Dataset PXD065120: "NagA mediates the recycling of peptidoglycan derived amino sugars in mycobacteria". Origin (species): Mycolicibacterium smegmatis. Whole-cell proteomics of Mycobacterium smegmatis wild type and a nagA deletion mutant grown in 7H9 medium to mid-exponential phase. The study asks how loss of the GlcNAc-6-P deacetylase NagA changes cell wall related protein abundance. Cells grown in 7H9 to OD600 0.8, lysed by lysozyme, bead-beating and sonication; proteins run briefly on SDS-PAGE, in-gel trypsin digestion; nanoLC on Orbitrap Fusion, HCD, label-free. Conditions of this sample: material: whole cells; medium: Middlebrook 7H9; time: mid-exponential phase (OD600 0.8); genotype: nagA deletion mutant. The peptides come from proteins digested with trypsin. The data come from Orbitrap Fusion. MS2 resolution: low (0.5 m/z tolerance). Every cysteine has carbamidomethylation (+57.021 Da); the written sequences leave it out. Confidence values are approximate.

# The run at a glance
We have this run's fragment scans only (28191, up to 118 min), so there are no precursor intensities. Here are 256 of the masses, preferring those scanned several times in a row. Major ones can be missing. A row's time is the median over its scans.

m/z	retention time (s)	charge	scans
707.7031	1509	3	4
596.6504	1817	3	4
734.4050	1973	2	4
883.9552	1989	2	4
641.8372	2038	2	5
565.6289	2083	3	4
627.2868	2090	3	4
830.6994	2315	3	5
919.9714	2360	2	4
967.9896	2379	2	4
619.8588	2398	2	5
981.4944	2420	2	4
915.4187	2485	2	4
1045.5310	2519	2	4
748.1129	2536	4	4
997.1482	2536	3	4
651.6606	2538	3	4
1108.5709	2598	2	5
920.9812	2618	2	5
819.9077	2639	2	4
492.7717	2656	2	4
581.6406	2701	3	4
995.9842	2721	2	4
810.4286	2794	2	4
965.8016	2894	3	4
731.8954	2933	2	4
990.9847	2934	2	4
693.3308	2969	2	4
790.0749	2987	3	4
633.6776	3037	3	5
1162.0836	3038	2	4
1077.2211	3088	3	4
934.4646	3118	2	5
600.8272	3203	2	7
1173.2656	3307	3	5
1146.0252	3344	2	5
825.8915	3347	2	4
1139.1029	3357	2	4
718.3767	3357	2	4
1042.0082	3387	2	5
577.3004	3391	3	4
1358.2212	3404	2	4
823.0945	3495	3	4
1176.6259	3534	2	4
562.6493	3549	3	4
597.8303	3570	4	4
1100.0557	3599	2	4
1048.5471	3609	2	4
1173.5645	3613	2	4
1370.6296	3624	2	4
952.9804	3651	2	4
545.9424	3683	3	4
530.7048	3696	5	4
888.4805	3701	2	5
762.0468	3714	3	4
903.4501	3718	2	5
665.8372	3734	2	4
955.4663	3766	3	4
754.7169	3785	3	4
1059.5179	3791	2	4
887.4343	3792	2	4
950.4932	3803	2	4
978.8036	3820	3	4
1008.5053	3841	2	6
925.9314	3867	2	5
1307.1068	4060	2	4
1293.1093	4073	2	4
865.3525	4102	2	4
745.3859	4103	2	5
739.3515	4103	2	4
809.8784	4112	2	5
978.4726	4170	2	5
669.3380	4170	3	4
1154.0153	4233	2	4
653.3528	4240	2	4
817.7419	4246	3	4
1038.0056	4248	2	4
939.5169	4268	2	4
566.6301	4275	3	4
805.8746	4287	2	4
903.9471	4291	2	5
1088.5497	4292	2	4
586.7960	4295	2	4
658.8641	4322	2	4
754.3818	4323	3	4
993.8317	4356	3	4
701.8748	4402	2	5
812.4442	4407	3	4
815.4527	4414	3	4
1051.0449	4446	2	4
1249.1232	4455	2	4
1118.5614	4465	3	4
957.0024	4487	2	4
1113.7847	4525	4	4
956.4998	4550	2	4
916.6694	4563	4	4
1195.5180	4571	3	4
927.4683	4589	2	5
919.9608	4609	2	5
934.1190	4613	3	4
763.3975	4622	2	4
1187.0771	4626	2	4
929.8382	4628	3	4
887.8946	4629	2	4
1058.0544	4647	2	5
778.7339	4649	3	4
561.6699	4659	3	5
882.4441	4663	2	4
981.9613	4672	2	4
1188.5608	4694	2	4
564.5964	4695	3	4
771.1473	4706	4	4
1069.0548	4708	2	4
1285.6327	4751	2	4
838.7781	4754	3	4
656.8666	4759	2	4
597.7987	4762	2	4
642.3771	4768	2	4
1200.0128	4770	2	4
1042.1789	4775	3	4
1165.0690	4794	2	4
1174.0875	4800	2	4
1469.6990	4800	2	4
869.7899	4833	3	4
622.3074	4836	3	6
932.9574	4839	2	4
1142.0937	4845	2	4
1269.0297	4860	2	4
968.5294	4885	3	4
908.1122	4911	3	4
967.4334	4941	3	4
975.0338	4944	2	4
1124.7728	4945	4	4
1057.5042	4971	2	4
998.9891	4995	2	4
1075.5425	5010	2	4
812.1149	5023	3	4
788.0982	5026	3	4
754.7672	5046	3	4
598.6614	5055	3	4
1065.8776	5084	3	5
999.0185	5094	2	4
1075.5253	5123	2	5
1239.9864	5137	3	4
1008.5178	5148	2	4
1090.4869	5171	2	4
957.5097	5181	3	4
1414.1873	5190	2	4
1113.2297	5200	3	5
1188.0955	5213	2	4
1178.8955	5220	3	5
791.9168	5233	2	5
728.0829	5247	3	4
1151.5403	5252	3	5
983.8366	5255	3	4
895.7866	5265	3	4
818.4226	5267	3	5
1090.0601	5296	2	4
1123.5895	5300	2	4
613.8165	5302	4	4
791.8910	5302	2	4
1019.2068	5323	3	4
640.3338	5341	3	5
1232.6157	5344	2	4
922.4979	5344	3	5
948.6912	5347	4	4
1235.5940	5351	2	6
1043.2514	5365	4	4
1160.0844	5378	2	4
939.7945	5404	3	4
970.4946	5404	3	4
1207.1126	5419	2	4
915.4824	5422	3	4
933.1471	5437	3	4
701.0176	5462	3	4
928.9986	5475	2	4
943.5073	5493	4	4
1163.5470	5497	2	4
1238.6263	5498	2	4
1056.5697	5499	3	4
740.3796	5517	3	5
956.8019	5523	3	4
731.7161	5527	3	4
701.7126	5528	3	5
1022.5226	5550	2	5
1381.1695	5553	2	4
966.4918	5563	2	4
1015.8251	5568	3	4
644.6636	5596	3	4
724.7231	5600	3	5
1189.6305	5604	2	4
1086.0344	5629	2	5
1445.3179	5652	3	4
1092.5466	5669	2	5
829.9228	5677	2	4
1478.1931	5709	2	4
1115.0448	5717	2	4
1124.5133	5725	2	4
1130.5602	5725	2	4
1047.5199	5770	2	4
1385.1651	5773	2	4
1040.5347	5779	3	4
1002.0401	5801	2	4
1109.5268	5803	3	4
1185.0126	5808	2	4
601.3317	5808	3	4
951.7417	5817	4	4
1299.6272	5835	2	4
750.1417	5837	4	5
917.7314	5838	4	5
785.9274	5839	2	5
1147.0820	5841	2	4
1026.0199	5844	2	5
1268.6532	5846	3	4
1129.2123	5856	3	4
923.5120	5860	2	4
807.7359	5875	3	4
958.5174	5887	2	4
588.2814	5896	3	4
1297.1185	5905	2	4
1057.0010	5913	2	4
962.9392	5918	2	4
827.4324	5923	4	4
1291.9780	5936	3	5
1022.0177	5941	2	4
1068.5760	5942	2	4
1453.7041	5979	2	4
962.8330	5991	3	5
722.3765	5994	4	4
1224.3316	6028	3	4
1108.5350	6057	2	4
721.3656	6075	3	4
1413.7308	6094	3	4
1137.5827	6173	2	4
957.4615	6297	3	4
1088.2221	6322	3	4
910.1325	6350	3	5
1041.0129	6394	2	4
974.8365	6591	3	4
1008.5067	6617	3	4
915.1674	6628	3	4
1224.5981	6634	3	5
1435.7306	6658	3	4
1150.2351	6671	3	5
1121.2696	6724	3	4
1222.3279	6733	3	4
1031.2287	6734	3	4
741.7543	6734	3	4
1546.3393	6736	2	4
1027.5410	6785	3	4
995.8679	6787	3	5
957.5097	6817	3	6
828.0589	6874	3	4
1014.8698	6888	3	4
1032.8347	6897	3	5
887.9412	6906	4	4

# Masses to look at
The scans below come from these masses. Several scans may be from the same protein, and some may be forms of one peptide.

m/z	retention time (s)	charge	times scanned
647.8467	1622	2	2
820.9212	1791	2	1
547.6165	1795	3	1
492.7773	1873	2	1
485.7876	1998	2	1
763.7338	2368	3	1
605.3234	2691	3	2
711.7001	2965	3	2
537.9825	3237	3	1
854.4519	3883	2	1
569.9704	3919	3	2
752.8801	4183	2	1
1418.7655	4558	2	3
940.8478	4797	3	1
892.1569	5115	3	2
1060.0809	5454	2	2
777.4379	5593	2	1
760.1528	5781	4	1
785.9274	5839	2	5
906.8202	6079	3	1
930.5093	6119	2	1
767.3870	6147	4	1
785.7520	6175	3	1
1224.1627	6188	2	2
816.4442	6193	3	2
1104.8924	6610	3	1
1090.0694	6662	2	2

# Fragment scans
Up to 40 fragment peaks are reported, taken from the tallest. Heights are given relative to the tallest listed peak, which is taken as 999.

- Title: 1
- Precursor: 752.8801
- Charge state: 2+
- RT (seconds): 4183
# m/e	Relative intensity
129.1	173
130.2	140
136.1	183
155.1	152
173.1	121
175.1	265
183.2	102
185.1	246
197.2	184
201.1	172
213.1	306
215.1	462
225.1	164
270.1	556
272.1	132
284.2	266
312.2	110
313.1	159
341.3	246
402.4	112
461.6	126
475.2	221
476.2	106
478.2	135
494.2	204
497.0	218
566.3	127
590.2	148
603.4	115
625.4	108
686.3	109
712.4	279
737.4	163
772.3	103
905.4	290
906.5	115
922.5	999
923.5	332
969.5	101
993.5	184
Assigned peaks: 478.2 = y4; 625.4 = y5; 712.4 = y6; 922.5 = y8; 993.5 = y9; 603.4 = y11²⁺; 129.1 = y1-H2O; 905.4 = y8-NH3; 225.1 = b2-H2O; 494.2 = b5-H2O; 215.1 = a2; 272.1 = a3; 906.5 = y8-NH3+i; 923.5 = y8+i
Assignment: ELGPDAPLSFTETK, 90%

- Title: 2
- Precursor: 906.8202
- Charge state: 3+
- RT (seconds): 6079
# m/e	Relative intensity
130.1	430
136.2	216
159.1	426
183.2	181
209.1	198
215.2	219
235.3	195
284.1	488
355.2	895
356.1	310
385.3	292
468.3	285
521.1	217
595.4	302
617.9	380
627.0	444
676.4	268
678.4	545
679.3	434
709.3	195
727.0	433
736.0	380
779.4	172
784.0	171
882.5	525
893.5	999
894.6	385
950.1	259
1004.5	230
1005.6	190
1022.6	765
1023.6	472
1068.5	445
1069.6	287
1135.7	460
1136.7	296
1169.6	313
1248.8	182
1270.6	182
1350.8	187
Assigned peaks: 355.2 = y3; 468.3 = y4; 678.4 = y6; 779.4 = y7; 893.5 = y9; 1022.6 = y10; 1135.7 = y11; 1248.8 = y12; 385.3 = b3; 595.4 = b5; 882.5 = b8; 1068.5 = b9; 1169.6 = b10; 1270.6 = b11; 736.0 = b13²⁺; 130.1 = y1-NH3; 1004.5 = y10-H2O; 676.4 = b12-H2O²⁺; 727.0 = b13-H2O²⁺; 159.1 = W immonium; 356.1 = y3+i; 894.6 = y9+i; 1023.6 = y10+i; 1136.7 = y11+i
Assignment: DRLPIGDDWTTVTLLEGGTPLIHAK, 99%

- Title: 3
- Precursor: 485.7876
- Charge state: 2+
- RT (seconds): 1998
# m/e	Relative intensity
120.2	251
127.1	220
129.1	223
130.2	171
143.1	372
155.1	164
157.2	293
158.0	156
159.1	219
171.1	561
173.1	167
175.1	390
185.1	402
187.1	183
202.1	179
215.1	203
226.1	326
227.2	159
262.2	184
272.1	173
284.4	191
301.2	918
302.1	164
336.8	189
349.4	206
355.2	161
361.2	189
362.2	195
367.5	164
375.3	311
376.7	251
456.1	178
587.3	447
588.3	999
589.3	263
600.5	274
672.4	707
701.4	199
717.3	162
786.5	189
Assigned peaks: 175.1 = y1; 262.2 = y2; 375.3 = y3; 672.4 = y6; 336.8 = y6²⁺; 786.5 = y7; 185.1 = b2; 157.2 = a2 or y1-H2O
Assignment: IANPTVLSR, 99%

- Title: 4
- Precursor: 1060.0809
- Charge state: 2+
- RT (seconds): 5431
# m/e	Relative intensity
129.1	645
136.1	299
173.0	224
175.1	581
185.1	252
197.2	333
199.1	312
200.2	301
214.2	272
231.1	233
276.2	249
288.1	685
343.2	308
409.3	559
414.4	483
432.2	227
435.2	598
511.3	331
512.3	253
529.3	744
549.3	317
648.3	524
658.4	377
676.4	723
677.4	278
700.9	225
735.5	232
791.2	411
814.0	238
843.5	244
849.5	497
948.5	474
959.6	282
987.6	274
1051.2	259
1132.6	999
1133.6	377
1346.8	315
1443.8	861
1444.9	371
Assigned peaks: 175.1 = y1; 435.2 = y3; 549.3 = y4; 648.3 = y5; 735.5 = y6; 849.5 = y7; 948.5 = y8; 1132.6 = y10; 1346.8 = y12; 1443.8 = y13; 343.2 = b3; 414.4 = b4; 529.3 = b5; 676.4 = b6; 987.6 = b9; 511.3 = b5-H2O; 658.4 = b6-H2O; 214.2 = a2; 959.6 = a9; 1051.2 = precursor-H2O²⁺; 136.1 = Y immonium; 677.4 = b6+i; 1133.6 = y10+i; 1444.9 = y13+i
Assignment: KLTADFPTIALVNSVNPYR, 99%

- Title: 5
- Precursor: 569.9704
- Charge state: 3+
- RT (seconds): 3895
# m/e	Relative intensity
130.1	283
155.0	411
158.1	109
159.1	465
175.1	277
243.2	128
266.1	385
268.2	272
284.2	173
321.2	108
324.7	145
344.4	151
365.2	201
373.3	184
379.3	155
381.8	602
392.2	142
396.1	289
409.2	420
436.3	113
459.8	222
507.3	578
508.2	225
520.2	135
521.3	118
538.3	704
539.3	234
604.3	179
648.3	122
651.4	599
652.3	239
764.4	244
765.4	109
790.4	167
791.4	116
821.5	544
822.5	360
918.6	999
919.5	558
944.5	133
Assigned peaks: 175.1 = y1; 409.2 = y3; 538.3 = y4; 651.4 = y5; 764.4 = y6; 821.5 = y7; 918.6 = y8; 459.8 = y8²⁺; 379.3 = b4; 507.3 = b5; 604.3 = b6; 790.4 = b7; 396.1 = b7²⁺; 944.5 = b9; 158.1 = y1-NH3; 321.2 = y2-NH3; 392.2 = y3-NH3; 520.2 = y4-H2O or b10-H2O²⁺; 159.1 = W immonium; 508.2 = b5+i; 539.3 = y4+i; 652.3 = y5+i; 765.4 = y6+i; 822.5 = y7+i; 919.5 = y8+i
Assignment: AAVHQPWPGLIEAYR, 99%

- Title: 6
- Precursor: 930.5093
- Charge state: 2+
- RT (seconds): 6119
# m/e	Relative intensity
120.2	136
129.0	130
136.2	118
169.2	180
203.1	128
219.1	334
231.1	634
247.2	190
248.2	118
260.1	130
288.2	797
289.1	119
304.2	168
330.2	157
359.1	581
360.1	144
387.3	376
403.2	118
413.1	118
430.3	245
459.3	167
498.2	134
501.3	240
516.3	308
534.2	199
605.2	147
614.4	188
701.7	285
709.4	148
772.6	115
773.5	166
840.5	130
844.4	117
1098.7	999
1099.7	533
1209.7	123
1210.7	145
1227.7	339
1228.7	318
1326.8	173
Assigned peaks: 430.3 = y4; 701.7 = y7; 772.6 = y8; 1098.7 = y12; 1227.7 = y13; 1326.8 = y14; 231.1 = b2; 288.2 = b3; 387.3 = b4; 534.2 = b5; 129.0 = y1-H2O; 1209.7 = y13-H2O; 1210.7 = y13-NH3; 516.3 = b5-H2O; 203.1 = a2; 260.1 = a3; 359.1 = a4; 501.3 = y5 or y11²⁺; 614.4 = y6 or y13²⁺; 120.2 = F immonium; 1099.7 = y12+i; 1228.7 = y13+i
Assignment: TEGVFVEPASAASIAGLLK, 99%

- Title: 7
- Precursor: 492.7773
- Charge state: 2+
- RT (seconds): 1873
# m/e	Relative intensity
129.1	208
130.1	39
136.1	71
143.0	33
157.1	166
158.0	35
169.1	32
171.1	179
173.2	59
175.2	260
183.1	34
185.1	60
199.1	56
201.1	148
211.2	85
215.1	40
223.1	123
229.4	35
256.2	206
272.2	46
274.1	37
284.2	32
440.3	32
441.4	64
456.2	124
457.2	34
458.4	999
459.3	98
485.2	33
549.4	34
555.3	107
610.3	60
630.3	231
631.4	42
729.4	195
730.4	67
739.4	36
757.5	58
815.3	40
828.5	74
Assigned peaks: 175.2 = y1; 274.1 = y2; 458.4 = y4; 630.3 = y6; 729.4 = y7; 828.5 = y8; 157.1 = b2; 256.2 = b3; 440.3 = y4-H2O; 441.4 = y4-NH3; 555.3 = y5-H2O; 129.1 = a2; 459.3 = y4+i; 631.4 = y6+i; 730.4 = y7+i
Assignment: GVVVGDPSVR, 99%

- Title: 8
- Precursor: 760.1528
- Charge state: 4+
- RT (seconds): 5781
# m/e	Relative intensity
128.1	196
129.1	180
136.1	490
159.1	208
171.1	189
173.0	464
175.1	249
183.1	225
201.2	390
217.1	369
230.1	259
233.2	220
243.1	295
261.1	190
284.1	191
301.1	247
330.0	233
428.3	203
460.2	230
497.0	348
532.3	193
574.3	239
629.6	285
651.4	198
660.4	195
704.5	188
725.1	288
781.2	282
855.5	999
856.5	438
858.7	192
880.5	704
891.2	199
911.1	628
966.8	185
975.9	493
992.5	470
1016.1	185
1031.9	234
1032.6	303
Assigned peaks: 175.1 = y1; 460.2 = y4; 855.5 = y8; 428.3 = y8²⁺; 992.5 = y9; 497.0 = y9²⁺; 891.2 = y16²⁺; 1016.1 = y18²⁺; 880.5 = y23³⁺; 201.2 = b2; 660.4 = b7; 629.6 = b12²⁺; 966.8 = b18²⁺; 183.1 = b2-H2O; 173.0 = a2; 230.1 = a3; 301.1 = a4; 136.1 = Y immonium; 856.5 = y8+i
Assignment: VTGAAPYAFEHIVDNALYLHPVQATIAR, 90%

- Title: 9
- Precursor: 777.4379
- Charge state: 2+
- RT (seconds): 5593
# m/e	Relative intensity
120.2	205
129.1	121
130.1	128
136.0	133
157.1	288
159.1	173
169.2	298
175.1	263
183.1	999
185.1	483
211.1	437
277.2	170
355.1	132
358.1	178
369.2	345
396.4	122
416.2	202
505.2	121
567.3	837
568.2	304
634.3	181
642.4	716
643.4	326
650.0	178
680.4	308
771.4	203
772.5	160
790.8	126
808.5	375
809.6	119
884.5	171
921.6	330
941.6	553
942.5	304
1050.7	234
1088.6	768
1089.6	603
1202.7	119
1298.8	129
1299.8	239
Assigned peaks: 175.1 = y1; 416.2 = y3; 642.4 = y5; 771.4 = y6; 884.5 = y7; 941.6 = y8; 1088.6 = y9; 1298.8 = y11; 650.0 = y11²⁺; 185.1 = b2; 157.1 = a2 or y1-H2O; 120.2 = F immonium; 643.4 = y5+i; 942.5 = y8+i; 1089.6 = y9+i
Assignment: ALAPIFGLEPEQIR, 99%

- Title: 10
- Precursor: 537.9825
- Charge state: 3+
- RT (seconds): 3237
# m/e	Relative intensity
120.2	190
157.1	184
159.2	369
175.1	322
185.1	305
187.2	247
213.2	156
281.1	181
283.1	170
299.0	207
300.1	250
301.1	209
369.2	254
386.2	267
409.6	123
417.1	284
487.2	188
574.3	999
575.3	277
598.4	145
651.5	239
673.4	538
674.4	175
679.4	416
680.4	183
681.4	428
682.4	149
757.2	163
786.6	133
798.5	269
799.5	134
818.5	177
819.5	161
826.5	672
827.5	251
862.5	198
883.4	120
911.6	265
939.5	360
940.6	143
Assigned peaks: 175.1 = y1; 386.2 = y3; 487.2 = y4; 574.3 = y5; 673.4 = y6; 786.6 = y7; 757.2 = y14²⁺; 213.2 = b2; 679.4 = b7; 826.5 = b8; 939.5 = b9; 157.1 = y1-H2O; 185.1 = a2; 369.2 = b3 or y3-NH3; 120.2 = F immonium; 575.3 = y5+i; 674.4 = y6+i; 680.4 = b7+i; 827.5 = b8+i; 940.6 = b9+i
Assignment: VLRPGGVFLVSTPNR, 99%

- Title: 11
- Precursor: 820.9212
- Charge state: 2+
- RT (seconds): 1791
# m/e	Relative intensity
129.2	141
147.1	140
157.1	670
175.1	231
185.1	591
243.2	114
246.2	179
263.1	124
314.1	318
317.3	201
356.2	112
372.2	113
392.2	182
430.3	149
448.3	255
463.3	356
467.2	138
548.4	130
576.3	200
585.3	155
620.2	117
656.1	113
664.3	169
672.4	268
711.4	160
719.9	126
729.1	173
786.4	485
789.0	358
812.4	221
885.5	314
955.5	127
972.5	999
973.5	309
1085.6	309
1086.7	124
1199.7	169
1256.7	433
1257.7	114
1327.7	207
Assigned peaks: 175.1 = y1; 448.3 = y4; 585.3 = y5; 672.4 = y6; 786.4 = y7; 885.5 = y8; 972.5 = y9; 1085.6 = y10; 1199.7 = y11; 1256.7 = y12; 1327.7 = y13; 664.3 = y13²⁺; 729.1 = y14²⁺; 185.1 = b2; 314.1 = b3; 430.3 = y4-H2O; 955.5 = y9-NH3; 719.9 = y14-H2O²⁺; 157.1 = a2; 973.5 = y9+i; 1086.7 = y10+i; 1257.7 = y12+i
Assignment: AIEAGNLSVNSHSSVR, 99%

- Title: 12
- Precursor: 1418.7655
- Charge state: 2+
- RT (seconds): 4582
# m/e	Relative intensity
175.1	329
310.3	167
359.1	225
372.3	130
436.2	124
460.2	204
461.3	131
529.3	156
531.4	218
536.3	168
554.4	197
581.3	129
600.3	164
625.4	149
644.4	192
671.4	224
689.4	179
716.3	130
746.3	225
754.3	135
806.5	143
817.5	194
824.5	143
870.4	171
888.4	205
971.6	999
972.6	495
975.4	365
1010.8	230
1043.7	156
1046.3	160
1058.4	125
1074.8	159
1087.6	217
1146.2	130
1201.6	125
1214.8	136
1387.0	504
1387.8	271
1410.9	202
Assigned peaks: 175.1 = y1; 359.1 = y3; 460.2 = y4; 531.4 = y5; 644.4 = y6; 971.6 = y9; 1214.8 = y11; 1410.9 = y13; 975.4 = y19²⁺; 1010.8 = y20²⁺; 1046.3 = y21²⁺; 1074.8 = y22²⁺; 689.4 = b7; 746.3 = b8; 817.5 = b9; 888.4 = b10; 529.3 = b5-H2O; 600.3 = b6-H2O; 671.4 = b7-H2O; 870.4 = b10-H2O; 972.6 = y9+i
Assignment: M[Oxidation]LGTQAAGAAPLVTGAPVKDPETIATAIR, 99%

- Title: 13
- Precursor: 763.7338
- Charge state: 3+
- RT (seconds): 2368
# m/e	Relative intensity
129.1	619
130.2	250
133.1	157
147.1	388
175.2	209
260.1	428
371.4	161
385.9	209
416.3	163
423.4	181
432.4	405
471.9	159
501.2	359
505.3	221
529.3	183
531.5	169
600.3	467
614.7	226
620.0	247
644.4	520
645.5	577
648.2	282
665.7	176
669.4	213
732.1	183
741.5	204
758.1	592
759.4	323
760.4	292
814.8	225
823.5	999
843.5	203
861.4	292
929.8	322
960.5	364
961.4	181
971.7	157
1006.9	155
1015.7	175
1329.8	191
Assigned peaks: 147.1 = y1; 260.1 = y2; 432.4 = y4; 644.4 = y6; 759.4 = y7; 614.7 = y12²⁺; 1329.8 = y13; 665.7 = y13²⁺; 501.2 = b5; 600.3 = b6; 861.4 = b8; 960.5 = b9; 531.5 = b10²⁺; 645.5 = b13²⁺; 823.5 = b16²⁺; 929.8 = b18²⁺; 620.0 = b18³⁺; 1015.7 = b20²⁺; 129.1 = a1; 529.3 = y5-H2O or y10²⁺; 758.1 = precursor-H2O³⁺; 961.4 = b9+i
Assignment: RGSTVVCTVTGNGLKDPDTALK, 99%

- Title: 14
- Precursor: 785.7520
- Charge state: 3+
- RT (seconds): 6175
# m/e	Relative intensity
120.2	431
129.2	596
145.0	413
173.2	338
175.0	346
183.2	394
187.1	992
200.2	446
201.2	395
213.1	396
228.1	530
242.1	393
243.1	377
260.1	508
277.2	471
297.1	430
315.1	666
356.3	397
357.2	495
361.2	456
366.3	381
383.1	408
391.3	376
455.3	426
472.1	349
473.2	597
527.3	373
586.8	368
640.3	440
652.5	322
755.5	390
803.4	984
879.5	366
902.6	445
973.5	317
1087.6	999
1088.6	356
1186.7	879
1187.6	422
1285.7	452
Assigned peaks: 175.0 = y1; 640.3 = y6; 803.4 = y7; 902.6 = y8; 973.5 = y9; 1087.6 = y10; 1186.7 = y11; 1285.7 = y12; 879.5 = y18²⁺; 586.8 = y18³⁺; 129.2 = b2; 315.1 = b4; 1088.6 = y10+i; 1187.6 = y11+i
Assignment: GAGEIGIVGSASAVVNAVYHATGVR, 90%

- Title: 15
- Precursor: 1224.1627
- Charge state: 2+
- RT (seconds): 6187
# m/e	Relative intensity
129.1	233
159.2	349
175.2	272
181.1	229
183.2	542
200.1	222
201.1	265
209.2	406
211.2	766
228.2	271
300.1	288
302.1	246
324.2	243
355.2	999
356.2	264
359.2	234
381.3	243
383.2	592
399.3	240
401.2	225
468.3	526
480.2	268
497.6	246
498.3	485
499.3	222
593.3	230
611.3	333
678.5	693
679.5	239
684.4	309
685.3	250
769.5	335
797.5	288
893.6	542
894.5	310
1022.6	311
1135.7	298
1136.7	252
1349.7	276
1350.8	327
Compared with scan 2, the neutral mass is about 271.13 Da lighter. The peaks in common include that scan's y3, y4, y6, y9, y10 and y11. Moved by the same mass: that scan's b5 to 324.2 (b3 here), b8 to 611.3 (b6 here), b9 to 797.5 (b7 here).
Assigned peaks: 355.2 = y3; 468.3 = y4; 678.5 = y6; 893.6 = y9; 1022.6 = y10; 1135.7 = y11; 1349.7 = y13; 211.2 = b2; 324.2 = b3; 381.3 = b4; 611.3 = b6; 797.5 = b7; 129.1 = y1-H2O; 200.1 = y2-H2O; 201.1 = y2-NH3; 593.3 = b6-H2O; 183.2 = a2; 159.2 = W immonium; 356.2 = y3+i; 679.5 = y6+i; 894.5 = y9+i; 1136.7 = y11+i
Assignment: LPIGDDWTTVTLLEGGTPLIHAK, 99%

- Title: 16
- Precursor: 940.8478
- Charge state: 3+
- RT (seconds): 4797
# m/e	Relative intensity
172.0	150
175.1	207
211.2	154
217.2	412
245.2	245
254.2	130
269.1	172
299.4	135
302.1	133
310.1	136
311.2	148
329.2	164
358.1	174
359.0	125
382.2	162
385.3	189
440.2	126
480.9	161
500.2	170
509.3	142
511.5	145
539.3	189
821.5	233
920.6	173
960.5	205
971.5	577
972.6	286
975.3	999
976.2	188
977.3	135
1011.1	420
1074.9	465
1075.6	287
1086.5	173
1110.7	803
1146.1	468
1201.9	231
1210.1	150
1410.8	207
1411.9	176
Against scan 12, the neutral mass is about 15.99 Da lighter. Shared peaks include that scan's y1, y9, y13, y19²⁺ and y22²⁺.
Assigned peaks: 175.1 = y1; 971.5 = y9; 1086.5 = y10; 1410.8 = y13; 975.3 = y19²⁺; 1074.9 = y22²⁺; 1210.1 = y25²⁺; 245.2 = b2; 302.1 = b3; 385.3 = b4-H2O; 217.2 = a2; 972.6 = y9+i; 1411.9 = y13+i
Assignment: MLGTQAAGAAPLVTGAPVKDPETIATAIR, 90%

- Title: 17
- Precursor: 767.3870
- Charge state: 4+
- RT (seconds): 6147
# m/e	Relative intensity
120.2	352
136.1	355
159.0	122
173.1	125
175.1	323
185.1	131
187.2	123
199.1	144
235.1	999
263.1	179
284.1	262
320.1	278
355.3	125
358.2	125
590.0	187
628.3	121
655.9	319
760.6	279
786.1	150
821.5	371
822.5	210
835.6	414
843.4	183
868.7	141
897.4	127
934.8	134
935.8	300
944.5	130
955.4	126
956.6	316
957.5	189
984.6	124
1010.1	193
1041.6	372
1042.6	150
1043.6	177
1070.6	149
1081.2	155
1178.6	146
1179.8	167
Assigned peaks: 175.1 = y1; 821.5 = y6; 984.6 = y7; 1041.6 = y8; 1178.6 = y9; 590.0 = y9²⁺; 786.1 = y19³⁺; 897.4 = y22³⁺; 935.8 = y23³⁺; 263.1 = b2; 235.1 = a2; 120.2 = F immonium; 136.1 = Y immonium; 159.0 = W immonium; 822.5 = y6+i; 1042.6 = y8+i
Assignment: DFDSVFTTDRPIIFAYHGYPWLIHR, 90%

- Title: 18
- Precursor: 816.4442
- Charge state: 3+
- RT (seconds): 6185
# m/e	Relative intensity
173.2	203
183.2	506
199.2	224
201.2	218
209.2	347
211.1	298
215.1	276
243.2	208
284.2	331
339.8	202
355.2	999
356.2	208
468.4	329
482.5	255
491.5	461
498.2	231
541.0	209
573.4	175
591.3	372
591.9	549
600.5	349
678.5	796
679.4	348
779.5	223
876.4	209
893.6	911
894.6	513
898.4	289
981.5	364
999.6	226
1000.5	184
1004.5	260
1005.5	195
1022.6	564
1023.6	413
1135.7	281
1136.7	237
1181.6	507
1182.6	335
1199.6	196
The same neutral mass as scan 15, in a different charge state and at about the same time. Recurring here: that scan's b2, y3, y4, y6, y9, y10 and y11.
Assigned peaks: 355.2 = y3; 468.4 = y4; 678.5 = y6; 339.8 = y6²⁺; 779.5 = y7; 893.6 = y9; 1022.6 = y10; 1135.7 = y11; 211.1 = b2; 898.4 = b8; 999.6 = b9; 1199.6 = b11; 600.5 = b11²⁺; 201.2 = y2-NH3; 1004.5 = y10-H2O; 1181.6 = b11-H2O; 591.3 = b11-H2O²⁺; 183.2 = a2; 876.4 = b17-H2O²⁺ or y9-NH3; 981.5 = b9-H2O or b19-H2O²⁺; 356.2 = y3+i; 679.4 = y6+i; 894.6 = y9+i; 1000.5 = b9+i; 1005.5 = y10-H2O+i; 1023.6 = y10+i; 1136.7 = y11+i; 1182.6 = b11-H2O+i
Assignment: LPIGDDWTTVTLLEGGTPLIHAK, 99%

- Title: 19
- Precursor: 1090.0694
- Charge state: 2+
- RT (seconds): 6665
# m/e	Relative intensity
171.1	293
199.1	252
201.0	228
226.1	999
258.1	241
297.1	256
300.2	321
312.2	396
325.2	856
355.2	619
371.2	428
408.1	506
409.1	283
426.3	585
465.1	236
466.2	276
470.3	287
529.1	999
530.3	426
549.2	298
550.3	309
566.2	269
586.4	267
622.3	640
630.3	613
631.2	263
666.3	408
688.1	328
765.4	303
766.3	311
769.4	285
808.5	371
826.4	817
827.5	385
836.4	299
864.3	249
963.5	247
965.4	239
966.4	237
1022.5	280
Assigned peaks: 688.1 = y7; 529.1 = b5; 630.3 = b6; 826.4 = b8; 1022.5 = b10; 201.0 = y2-H2O; 258.1 = y3-H2O; 769.4 = y8-H2O; 808.5 = b8-H2O; 530.3 = b5+i; 631.2 = b6+i; 827.5 = b8+i
Assignment: GM[Oxidation]PQVTPVPVDPSAVVAELGLS, 60%

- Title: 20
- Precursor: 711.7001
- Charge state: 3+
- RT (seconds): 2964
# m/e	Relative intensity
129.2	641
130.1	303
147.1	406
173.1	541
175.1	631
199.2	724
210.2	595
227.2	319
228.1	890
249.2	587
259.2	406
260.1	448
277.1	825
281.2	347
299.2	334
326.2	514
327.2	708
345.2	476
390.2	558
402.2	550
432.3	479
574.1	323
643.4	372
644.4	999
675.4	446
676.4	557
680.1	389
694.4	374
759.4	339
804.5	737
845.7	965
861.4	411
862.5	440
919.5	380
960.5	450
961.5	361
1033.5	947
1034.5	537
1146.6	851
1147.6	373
Compared with scan 13, the neutral mass is about 156.10 Da lighter. The peaks in common include that scan's y1, y2, y4, y6 and y7. Moved by the same mass: that scan's b5 to 345.2 (b4 here), b9 to 804.5 (b8 here).
Assigned peaks: 147.1 = y1; 260.1 = y2; 432.3 = y4; 644.4 = y6; 759.4 = y7; 845.7 = y16²⁺; 345.2 = b4; 804.5 = b8; 129.2 = y1-H2O; 228.1 = b3-H2O; 327.2 = b4-H2O
Assignment: GSTVVCTVTGNGLKDPDTALK, 90%

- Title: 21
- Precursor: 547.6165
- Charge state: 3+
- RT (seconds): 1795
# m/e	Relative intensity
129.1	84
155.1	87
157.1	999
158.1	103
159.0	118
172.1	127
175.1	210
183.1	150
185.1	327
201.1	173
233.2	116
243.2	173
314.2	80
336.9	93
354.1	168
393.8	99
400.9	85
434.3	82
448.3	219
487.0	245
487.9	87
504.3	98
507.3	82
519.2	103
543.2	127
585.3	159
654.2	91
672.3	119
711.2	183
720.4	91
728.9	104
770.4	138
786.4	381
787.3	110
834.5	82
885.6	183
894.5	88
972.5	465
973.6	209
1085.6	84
The same neutral mass as scan 11, in a different charge state and at about the same time. The peaks in common include that scan's y4, y5, y6, y7, y8, y9, y10 and y14²⁺.
Assigned peaks: 175.1 = y1; 448.3 = y4; 585.3 = y5; 672.3 = y6; 336.9 = y6²⁺; 786.4 = y7; 393.8 = y7²⁺; 885.6 = y8; 972.5 = y9; 487.0 = y9²⁺; 1085.6 = y10; 543.2 = y10²⁺; 400.9 = y11³⁺; 728.9 = y14²⁺; 185.1 = b2; 314.2 = b3; 434.3 = y8-H2O²⁺; 157.1 = a2 or y1-H2O; 787.3 = y7+i; 973.6 = y9+i
Assignment: AIEAGNLSVNSHSSVR, 99%

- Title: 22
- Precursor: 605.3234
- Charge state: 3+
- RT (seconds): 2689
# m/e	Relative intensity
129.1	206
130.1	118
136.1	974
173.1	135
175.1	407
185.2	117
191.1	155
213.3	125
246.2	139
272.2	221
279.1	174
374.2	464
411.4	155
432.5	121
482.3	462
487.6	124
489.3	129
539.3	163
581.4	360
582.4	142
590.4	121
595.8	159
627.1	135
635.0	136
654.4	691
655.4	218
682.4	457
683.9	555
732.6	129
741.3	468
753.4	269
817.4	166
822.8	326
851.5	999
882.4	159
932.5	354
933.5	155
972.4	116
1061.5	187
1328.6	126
Assigned peaks: 175.1 = y1; 411.4 = y3; 482.3 = y4; 581.4 = y5; 682.4 = y6; 753.4 = y7; 882.4 = y8; 185.2 = b3²⁺; 539.3 = b5; 654.4 = b6; 817.4 = b7; 932.5 = b8; 1061.5 = b9; 129.1 = a1; 136.1 = Y immonium; 582.4 = y5+i; 655.4 = b6+i; 933.5 = b8+i
Assignment: RVIGLDYDEATVAHVR, 99%

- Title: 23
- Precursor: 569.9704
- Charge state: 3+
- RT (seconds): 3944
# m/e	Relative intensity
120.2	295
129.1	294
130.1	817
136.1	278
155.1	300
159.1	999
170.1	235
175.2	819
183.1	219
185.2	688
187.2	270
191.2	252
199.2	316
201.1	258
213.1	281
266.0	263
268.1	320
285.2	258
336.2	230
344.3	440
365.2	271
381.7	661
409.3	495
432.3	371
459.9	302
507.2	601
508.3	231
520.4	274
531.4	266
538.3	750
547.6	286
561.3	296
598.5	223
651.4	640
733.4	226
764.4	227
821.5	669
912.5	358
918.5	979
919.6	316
Same precursor as scan 5. Recurring here: that scan's y1, y3, y4, y5, y6, y7, y8 and y8²⁺.
Assigned peaks: 175.2 = y1; 409.3 = y3; 538.3 = y4; 651.4 = y5; 764.4 = y6; 821.5 = y7; 918.5 = y8; 459.9 = y8²⁺; 507.2 = b5; 136.1 = Y immonium; 159.1 = W immonium; 508.3 = b5+i; 919.6 = y8+i
Assignment: AAVHQPWPGLIEAYR, 99%

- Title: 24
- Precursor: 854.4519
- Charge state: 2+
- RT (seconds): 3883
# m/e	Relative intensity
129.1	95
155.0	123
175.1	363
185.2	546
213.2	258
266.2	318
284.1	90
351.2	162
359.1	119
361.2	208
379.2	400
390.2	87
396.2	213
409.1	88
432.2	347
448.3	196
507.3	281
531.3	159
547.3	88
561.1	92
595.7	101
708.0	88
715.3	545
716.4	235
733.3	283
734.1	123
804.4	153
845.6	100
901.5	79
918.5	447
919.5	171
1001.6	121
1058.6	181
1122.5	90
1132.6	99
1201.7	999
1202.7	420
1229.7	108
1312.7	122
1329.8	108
Same neutral mass as scan 5, in a different charge state and at about the same time. Shared peaks include that scan's b4, b5, y1, y3 and y8.
Assigned peaks: 175.1 = y1; 409.1 = y3; 918.5 = y8; 1201.7 = y10; 1329.8 = y11; 379.2 = b4; 507.3 = b5; 804.4 = y7-NH3; 901.5 = y8-NH3; 1312.7 = y11-NH3; 361.2 = b4-H2O; 351.2 = a4; 845.6 = precursor-H2O²⁺; 919.5 = y8+i; 1202.7 = y10+i
Assignment: AAVHQPWPGLIEAYR, 90%

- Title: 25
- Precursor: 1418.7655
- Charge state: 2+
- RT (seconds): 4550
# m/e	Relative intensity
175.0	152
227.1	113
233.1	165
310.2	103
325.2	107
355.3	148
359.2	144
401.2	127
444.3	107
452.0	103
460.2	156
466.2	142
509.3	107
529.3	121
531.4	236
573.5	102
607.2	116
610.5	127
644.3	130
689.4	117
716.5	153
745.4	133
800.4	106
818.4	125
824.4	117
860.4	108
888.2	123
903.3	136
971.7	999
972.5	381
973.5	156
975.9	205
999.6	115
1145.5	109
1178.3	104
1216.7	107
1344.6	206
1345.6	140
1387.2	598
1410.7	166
Same precursor as scan 12. Shared peaks include scan 12's b10, y1, y3, y4, y5, y6, y9 and y13.
Assigned peaks: 175.0 = y1; 359.2 = y3; 460.2 = y4; 531.4 = y5; 644.3 = y6; 745.4 = y7; 971.7 = y9; 1410.7 = y13; 1145.5 = y24²⁺; 689.4 = b7; 888.2 = b10; 401.2 = b4-H2O; 529.3 = b5-H2O; 800.4 = b9-NH3; 233.1 = a2; 860.4 = a10; 972.5 = y9+i
Assignment: M[Oxidation]LGTQAAGAAPLVTGAPVKDPETIATAIR, 90%

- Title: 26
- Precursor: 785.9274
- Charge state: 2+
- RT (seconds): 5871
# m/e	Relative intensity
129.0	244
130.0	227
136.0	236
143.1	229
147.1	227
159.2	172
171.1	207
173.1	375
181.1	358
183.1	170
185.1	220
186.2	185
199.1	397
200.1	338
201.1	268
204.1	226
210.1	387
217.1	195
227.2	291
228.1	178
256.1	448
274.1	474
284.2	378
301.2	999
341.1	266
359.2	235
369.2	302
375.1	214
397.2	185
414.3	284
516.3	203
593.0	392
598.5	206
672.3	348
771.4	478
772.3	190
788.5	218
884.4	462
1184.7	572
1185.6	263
Assigned peaks: 147.1 = y1; 204.1 = y2; 301.2 = y3; 414.3 = y4; 788.5 = y7; 1184.7 = y11; 593.0 = y11²⁺; 217.1 = b2; 274.1 = b3; 129.0 = y1-H2O; 397.2 = y4-NH3; 771.4 = y7-NH3; 199.1 = b2-H2O; 256.1 = b3-H2O; 369.2 = b4-H2O; 359.2 = a4; 772.3 = y7-NH3+i; 1185.6 = y11+i
Assignment: ESGLPEGLFQVLPGK, 99%

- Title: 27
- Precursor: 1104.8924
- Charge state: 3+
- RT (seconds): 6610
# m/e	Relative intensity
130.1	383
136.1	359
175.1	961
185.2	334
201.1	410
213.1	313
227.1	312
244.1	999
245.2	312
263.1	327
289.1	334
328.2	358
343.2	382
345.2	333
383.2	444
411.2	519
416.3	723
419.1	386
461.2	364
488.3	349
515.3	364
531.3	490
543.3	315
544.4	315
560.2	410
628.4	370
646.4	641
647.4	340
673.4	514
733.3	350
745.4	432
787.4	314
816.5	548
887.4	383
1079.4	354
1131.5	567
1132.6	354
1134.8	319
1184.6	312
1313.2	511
Assigned peaks: 175.1 = y1; 345.2 = y3; 416.3 = y4; 531.3 = y5; 646.4 = y6; 745.4 = y7; 816.5 = y8; 887.4 = y9; 1131.5 = y11; 461.2 = b4; 560.2 = b5; 673.4 = b6; 787.4 = b7; 647.4 = y6+i; 1132.6 = y11+i
Assignment: TACQVINPATEQVLTTVELLDEAAVDDAVAR, 90%

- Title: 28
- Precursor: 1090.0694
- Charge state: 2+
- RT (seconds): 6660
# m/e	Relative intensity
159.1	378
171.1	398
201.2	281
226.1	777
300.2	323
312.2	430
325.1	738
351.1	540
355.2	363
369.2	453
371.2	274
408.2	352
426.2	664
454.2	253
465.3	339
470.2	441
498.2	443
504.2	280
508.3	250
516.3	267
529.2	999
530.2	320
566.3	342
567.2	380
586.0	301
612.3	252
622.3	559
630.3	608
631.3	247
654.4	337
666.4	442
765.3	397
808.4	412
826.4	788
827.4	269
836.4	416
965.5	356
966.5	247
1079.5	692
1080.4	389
Assigned peaks: 529.2 = b5; 630.3 = b6; 826.4 = b8; 201.2 = y2-H2O; 371.2 = y4-H2O; 612.3 = b6-H2O; 808.4 = b8-H2O; 530.2 = b5+i; 631.3 = b6+i; 827.4 = b8+i
Assignment: GM[Oxidation]PQVTPVPVDPSAVVAELGLS, 60%

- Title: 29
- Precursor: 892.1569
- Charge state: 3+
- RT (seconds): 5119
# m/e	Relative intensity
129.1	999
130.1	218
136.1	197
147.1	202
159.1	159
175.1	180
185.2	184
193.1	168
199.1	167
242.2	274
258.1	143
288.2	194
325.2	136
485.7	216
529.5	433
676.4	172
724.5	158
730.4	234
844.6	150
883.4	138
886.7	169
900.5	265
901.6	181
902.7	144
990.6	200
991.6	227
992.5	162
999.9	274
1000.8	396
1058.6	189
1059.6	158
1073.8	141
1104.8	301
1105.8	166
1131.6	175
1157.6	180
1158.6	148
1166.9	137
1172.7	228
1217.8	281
Against scan 4, this peptide measures about 555.30 Da heavier. Recurring here: scan 4's b6. Moved by the same mass: that scan's y1 to 730.4 (y6 here), y3 to 990.6 (y8 here), y4 to 1104.8 (y9 here).
Assigned peaks: 147.1 = y1; 730.4 = y6; 990.6 = y8; 1104.8 = y9; 844.6 = y15²⁺; 999.9 = y18²⁺; 1073.8 = y19²⁺; 1131.6 = y20²⁺; 1166.9 = y21²⁺; 242.2 = b2; 676.4 = b6; 1058.6 = b10; 129.1 = y1-H2O; 258.1 = y2-NH3; 325.2 = b3-H2O; 529.5 = b5 or b10²⁺; 136.1 = Y immonium; 1059.6 = b10+i; 1105.8 = y9+i
Assignment: KLTADFPTIALVNSVNPYRIEGQK, 90%

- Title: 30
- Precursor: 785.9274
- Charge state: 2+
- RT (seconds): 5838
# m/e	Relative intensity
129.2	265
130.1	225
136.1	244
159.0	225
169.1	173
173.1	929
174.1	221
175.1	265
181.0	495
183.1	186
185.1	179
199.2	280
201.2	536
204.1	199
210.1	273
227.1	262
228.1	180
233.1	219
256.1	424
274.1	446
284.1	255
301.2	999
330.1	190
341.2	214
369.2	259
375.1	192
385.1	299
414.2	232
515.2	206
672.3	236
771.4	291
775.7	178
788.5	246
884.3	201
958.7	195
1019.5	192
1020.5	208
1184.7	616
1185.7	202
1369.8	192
Same precursor as scan 26. Recurring here: scan 26's b3, y2, y3, y4, y7 and y11.
Assigned peaks: 204.1 = y2; 301.2 = y3; 414.2 = y4; 788.5 = y7; 958.7 = y9; 1184.7 = y11; 274.1 = b3; 129.2 = y1-H2O; 284.1 = y3-NH3; 771.4 = y7-NH3; 199.2 = b2-H2O; 256.1 = b3-H2O; 369.2 = b4-H2O; 1185.7 = y11+i
Assignment: ESGLPEGLFQVLPGK, 99%

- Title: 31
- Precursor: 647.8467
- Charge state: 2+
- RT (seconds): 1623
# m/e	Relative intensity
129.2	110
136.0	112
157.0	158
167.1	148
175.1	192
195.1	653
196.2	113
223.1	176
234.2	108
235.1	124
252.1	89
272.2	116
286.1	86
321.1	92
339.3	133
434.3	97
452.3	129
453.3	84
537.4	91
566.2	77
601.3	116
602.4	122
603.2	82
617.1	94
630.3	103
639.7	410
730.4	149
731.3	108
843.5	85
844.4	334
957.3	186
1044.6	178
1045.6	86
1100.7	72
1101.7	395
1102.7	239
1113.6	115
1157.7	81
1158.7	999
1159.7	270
Assigned peaks: 175.1 = y1; 601.3 = y5; 730.4 = y6; 843.5 = y7; 1100.7 = y10; 1157.7 = y11; 195.1 = b2; 252.1 = b3; 339.3 = b4; 452.3 = b5; 286.1 = y2-NH3; 234.2 = b3-H2O; 235.1 = b3-NH3; 321.1 = b4-H2O; 434.3 = b5-H2O; 167.1 = a2; 639.7 = precursor-NH3²⁺
Assignment: HGGSIIEAQVQR, 99%

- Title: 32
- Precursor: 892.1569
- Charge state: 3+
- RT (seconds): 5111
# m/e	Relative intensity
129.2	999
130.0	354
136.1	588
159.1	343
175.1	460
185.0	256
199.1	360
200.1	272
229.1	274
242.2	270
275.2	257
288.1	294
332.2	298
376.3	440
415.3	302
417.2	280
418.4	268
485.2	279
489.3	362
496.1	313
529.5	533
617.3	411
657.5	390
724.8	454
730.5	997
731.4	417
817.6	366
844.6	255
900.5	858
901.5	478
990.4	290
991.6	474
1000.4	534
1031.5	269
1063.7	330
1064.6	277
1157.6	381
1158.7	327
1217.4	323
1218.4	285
Same precursor as scan 29 and at about the same time. The peaks in common include scan 29's b2, y6, y8, y15²⁺ and y18²⁺.
Assigned peaks: 275.2 = y2; 332.2 = y3; 288.1 = y5²⁺; 730.5 = y6; 990.4 = y8; 844.6 = y15²⁺; 1000.4 = y18²⁺; 1217.4 = y22²⁺; 242.2 = b2; 129.2 = y1-H2O; 485.2 = b9-H2O²⁺; 136.1 = Y immonium; 731.4 = y6+i
Assignment: KLTADFPTIALVNSVNPYRIEGQK, 90%

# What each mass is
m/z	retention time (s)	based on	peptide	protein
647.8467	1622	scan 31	HGGSIIEAQVQR	MSMEG_2350
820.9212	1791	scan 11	AIEAGNLSVNSHSSVR	Aldehyde dehydrogenase (A0QVJ6)
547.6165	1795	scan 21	AIEAGNLSVNSHSSVR	Aldehyde dehydrogenase (A0QVJ6)
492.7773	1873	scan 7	GVVVGDPSVR	Aldehyde dehydrogenase (A0QVJ6)
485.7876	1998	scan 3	IANPTVLSR	Probable phosphoketolase (I7GBR0)
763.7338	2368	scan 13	RGSTVVCTVTGNGLKDPDTALK	thrC
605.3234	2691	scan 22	RVIGLDYDEATVAHVR	MSMEG_2350
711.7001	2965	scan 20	GSTVVCTVTGNGLKDPDTALK	thrC
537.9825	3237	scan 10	VLRPGGVFLVSTPNR	MSMEG_2350
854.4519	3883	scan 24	AAVHQPWPGLIEAYR	thrC
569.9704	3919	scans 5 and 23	AAVHQPWPGLIEAYR	thrC
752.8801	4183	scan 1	ELGPDAPLSFTETK	Aldehyde dehydrogenase (A0QVJ6)
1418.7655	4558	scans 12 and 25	M[Oxidation]LGTQAAGAAPLVTGAPVKDPETIATAIR	thrC
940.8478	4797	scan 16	MLGTQAAGAAPLVTGAPVKDPETIATAIR	thrC
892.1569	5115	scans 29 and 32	KLTADFPTIALVNSVNPYRIEGQK	thrC
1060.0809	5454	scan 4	KLTADFPTIALVNSVNPYR	thrC
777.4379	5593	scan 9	ALAPIFGLEPEQIR	Aldehyde oxidase and xanthine dehydrogenase molybdopterin binding protein (I7FWT1)
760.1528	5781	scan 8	VTGAAPYAFEHIVDNALYLHPVQATIAR	Aldehyde oxidase and xanthine dehydrogenase molybdopterin binding protein (I7FWT1)
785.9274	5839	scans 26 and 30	ESGLPEGLFQVLPGK	Aldehyde dehydrogenase (A0QVJ6)
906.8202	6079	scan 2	DRLPIGDDWTTVTLLEGGTPLIHAK	thrC
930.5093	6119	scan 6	TEGVFVEPASAASIAGLLK	thrC
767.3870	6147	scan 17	DFDSVFTTDRPIIFAYHGYPWLIHR	Probable phosphoketolase (I7GBR0)
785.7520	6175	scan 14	GAGEIGIVGSASAVVNAVYHATGVR	Aldehyde oxidase and xanthine dehydrogenase molybdopterin binding protein (I7FWT1)
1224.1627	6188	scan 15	LPIGDDWTTVTLLEGGTPLIHAK	thrC
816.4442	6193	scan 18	LPIGDDWTTVTLLEGGTPLIHAK	thrC
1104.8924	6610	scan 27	TACQVINPATEQVLTTVELLDEAAVDDAVAR	Aldehyde dehydrogenase (A0QVJ6)
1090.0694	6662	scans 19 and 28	GM[Oxidation]PQVTPVPVDPSAVVAELGLS (uncertain)	thrC, if the peptide is right

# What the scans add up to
- Scans 1, 7, 11, 21, 26, 27 and 30: 5 peptides of Aldehyde dehydrogenase (MSMEG_2597, A0QVJ6). These scans cover residues 2-32, 172-186, 289-298, 401-416 and 432-445 of its 451 residues.
- Scans 2, 4, 5, 6, 12, 13, 15, 16, 18, 20, 23, 24, 25, 29 and 32: 9 peptides of Threonine synthase (thrC, A0R220). These scans cover residues 6-45, 151-174, 223-251, 290-308 and 317-338 of its 360 residues. Scans 19 and 28 may belong here too.
- Scans 3 and 17: 2 peptides of Probable phosphoketolase (MSMEI_3526, I7GBR0). These scans cover residues 212-220 and 676-700 of its 790 residues.
- Scans 8, 9 and 14: 3 peptides of Aldehyde oxidase and xanthine dehydrogenase molybdopterin binding protein (MSMEI_0667, I7FWT1). These scans cover residues 22-49, 217-230 and 661-685 of its 704 residues.
- Scans 10, 22 and 31: 3 peptides of Probable S-adenosylmethionine-dependent methyltransferase MSMEG_2350/MSMEI_2290 (MSMEG_2350, A0QUV5). These scans cover residues 69-84, 132-146 and 200-211 of its 257 residues.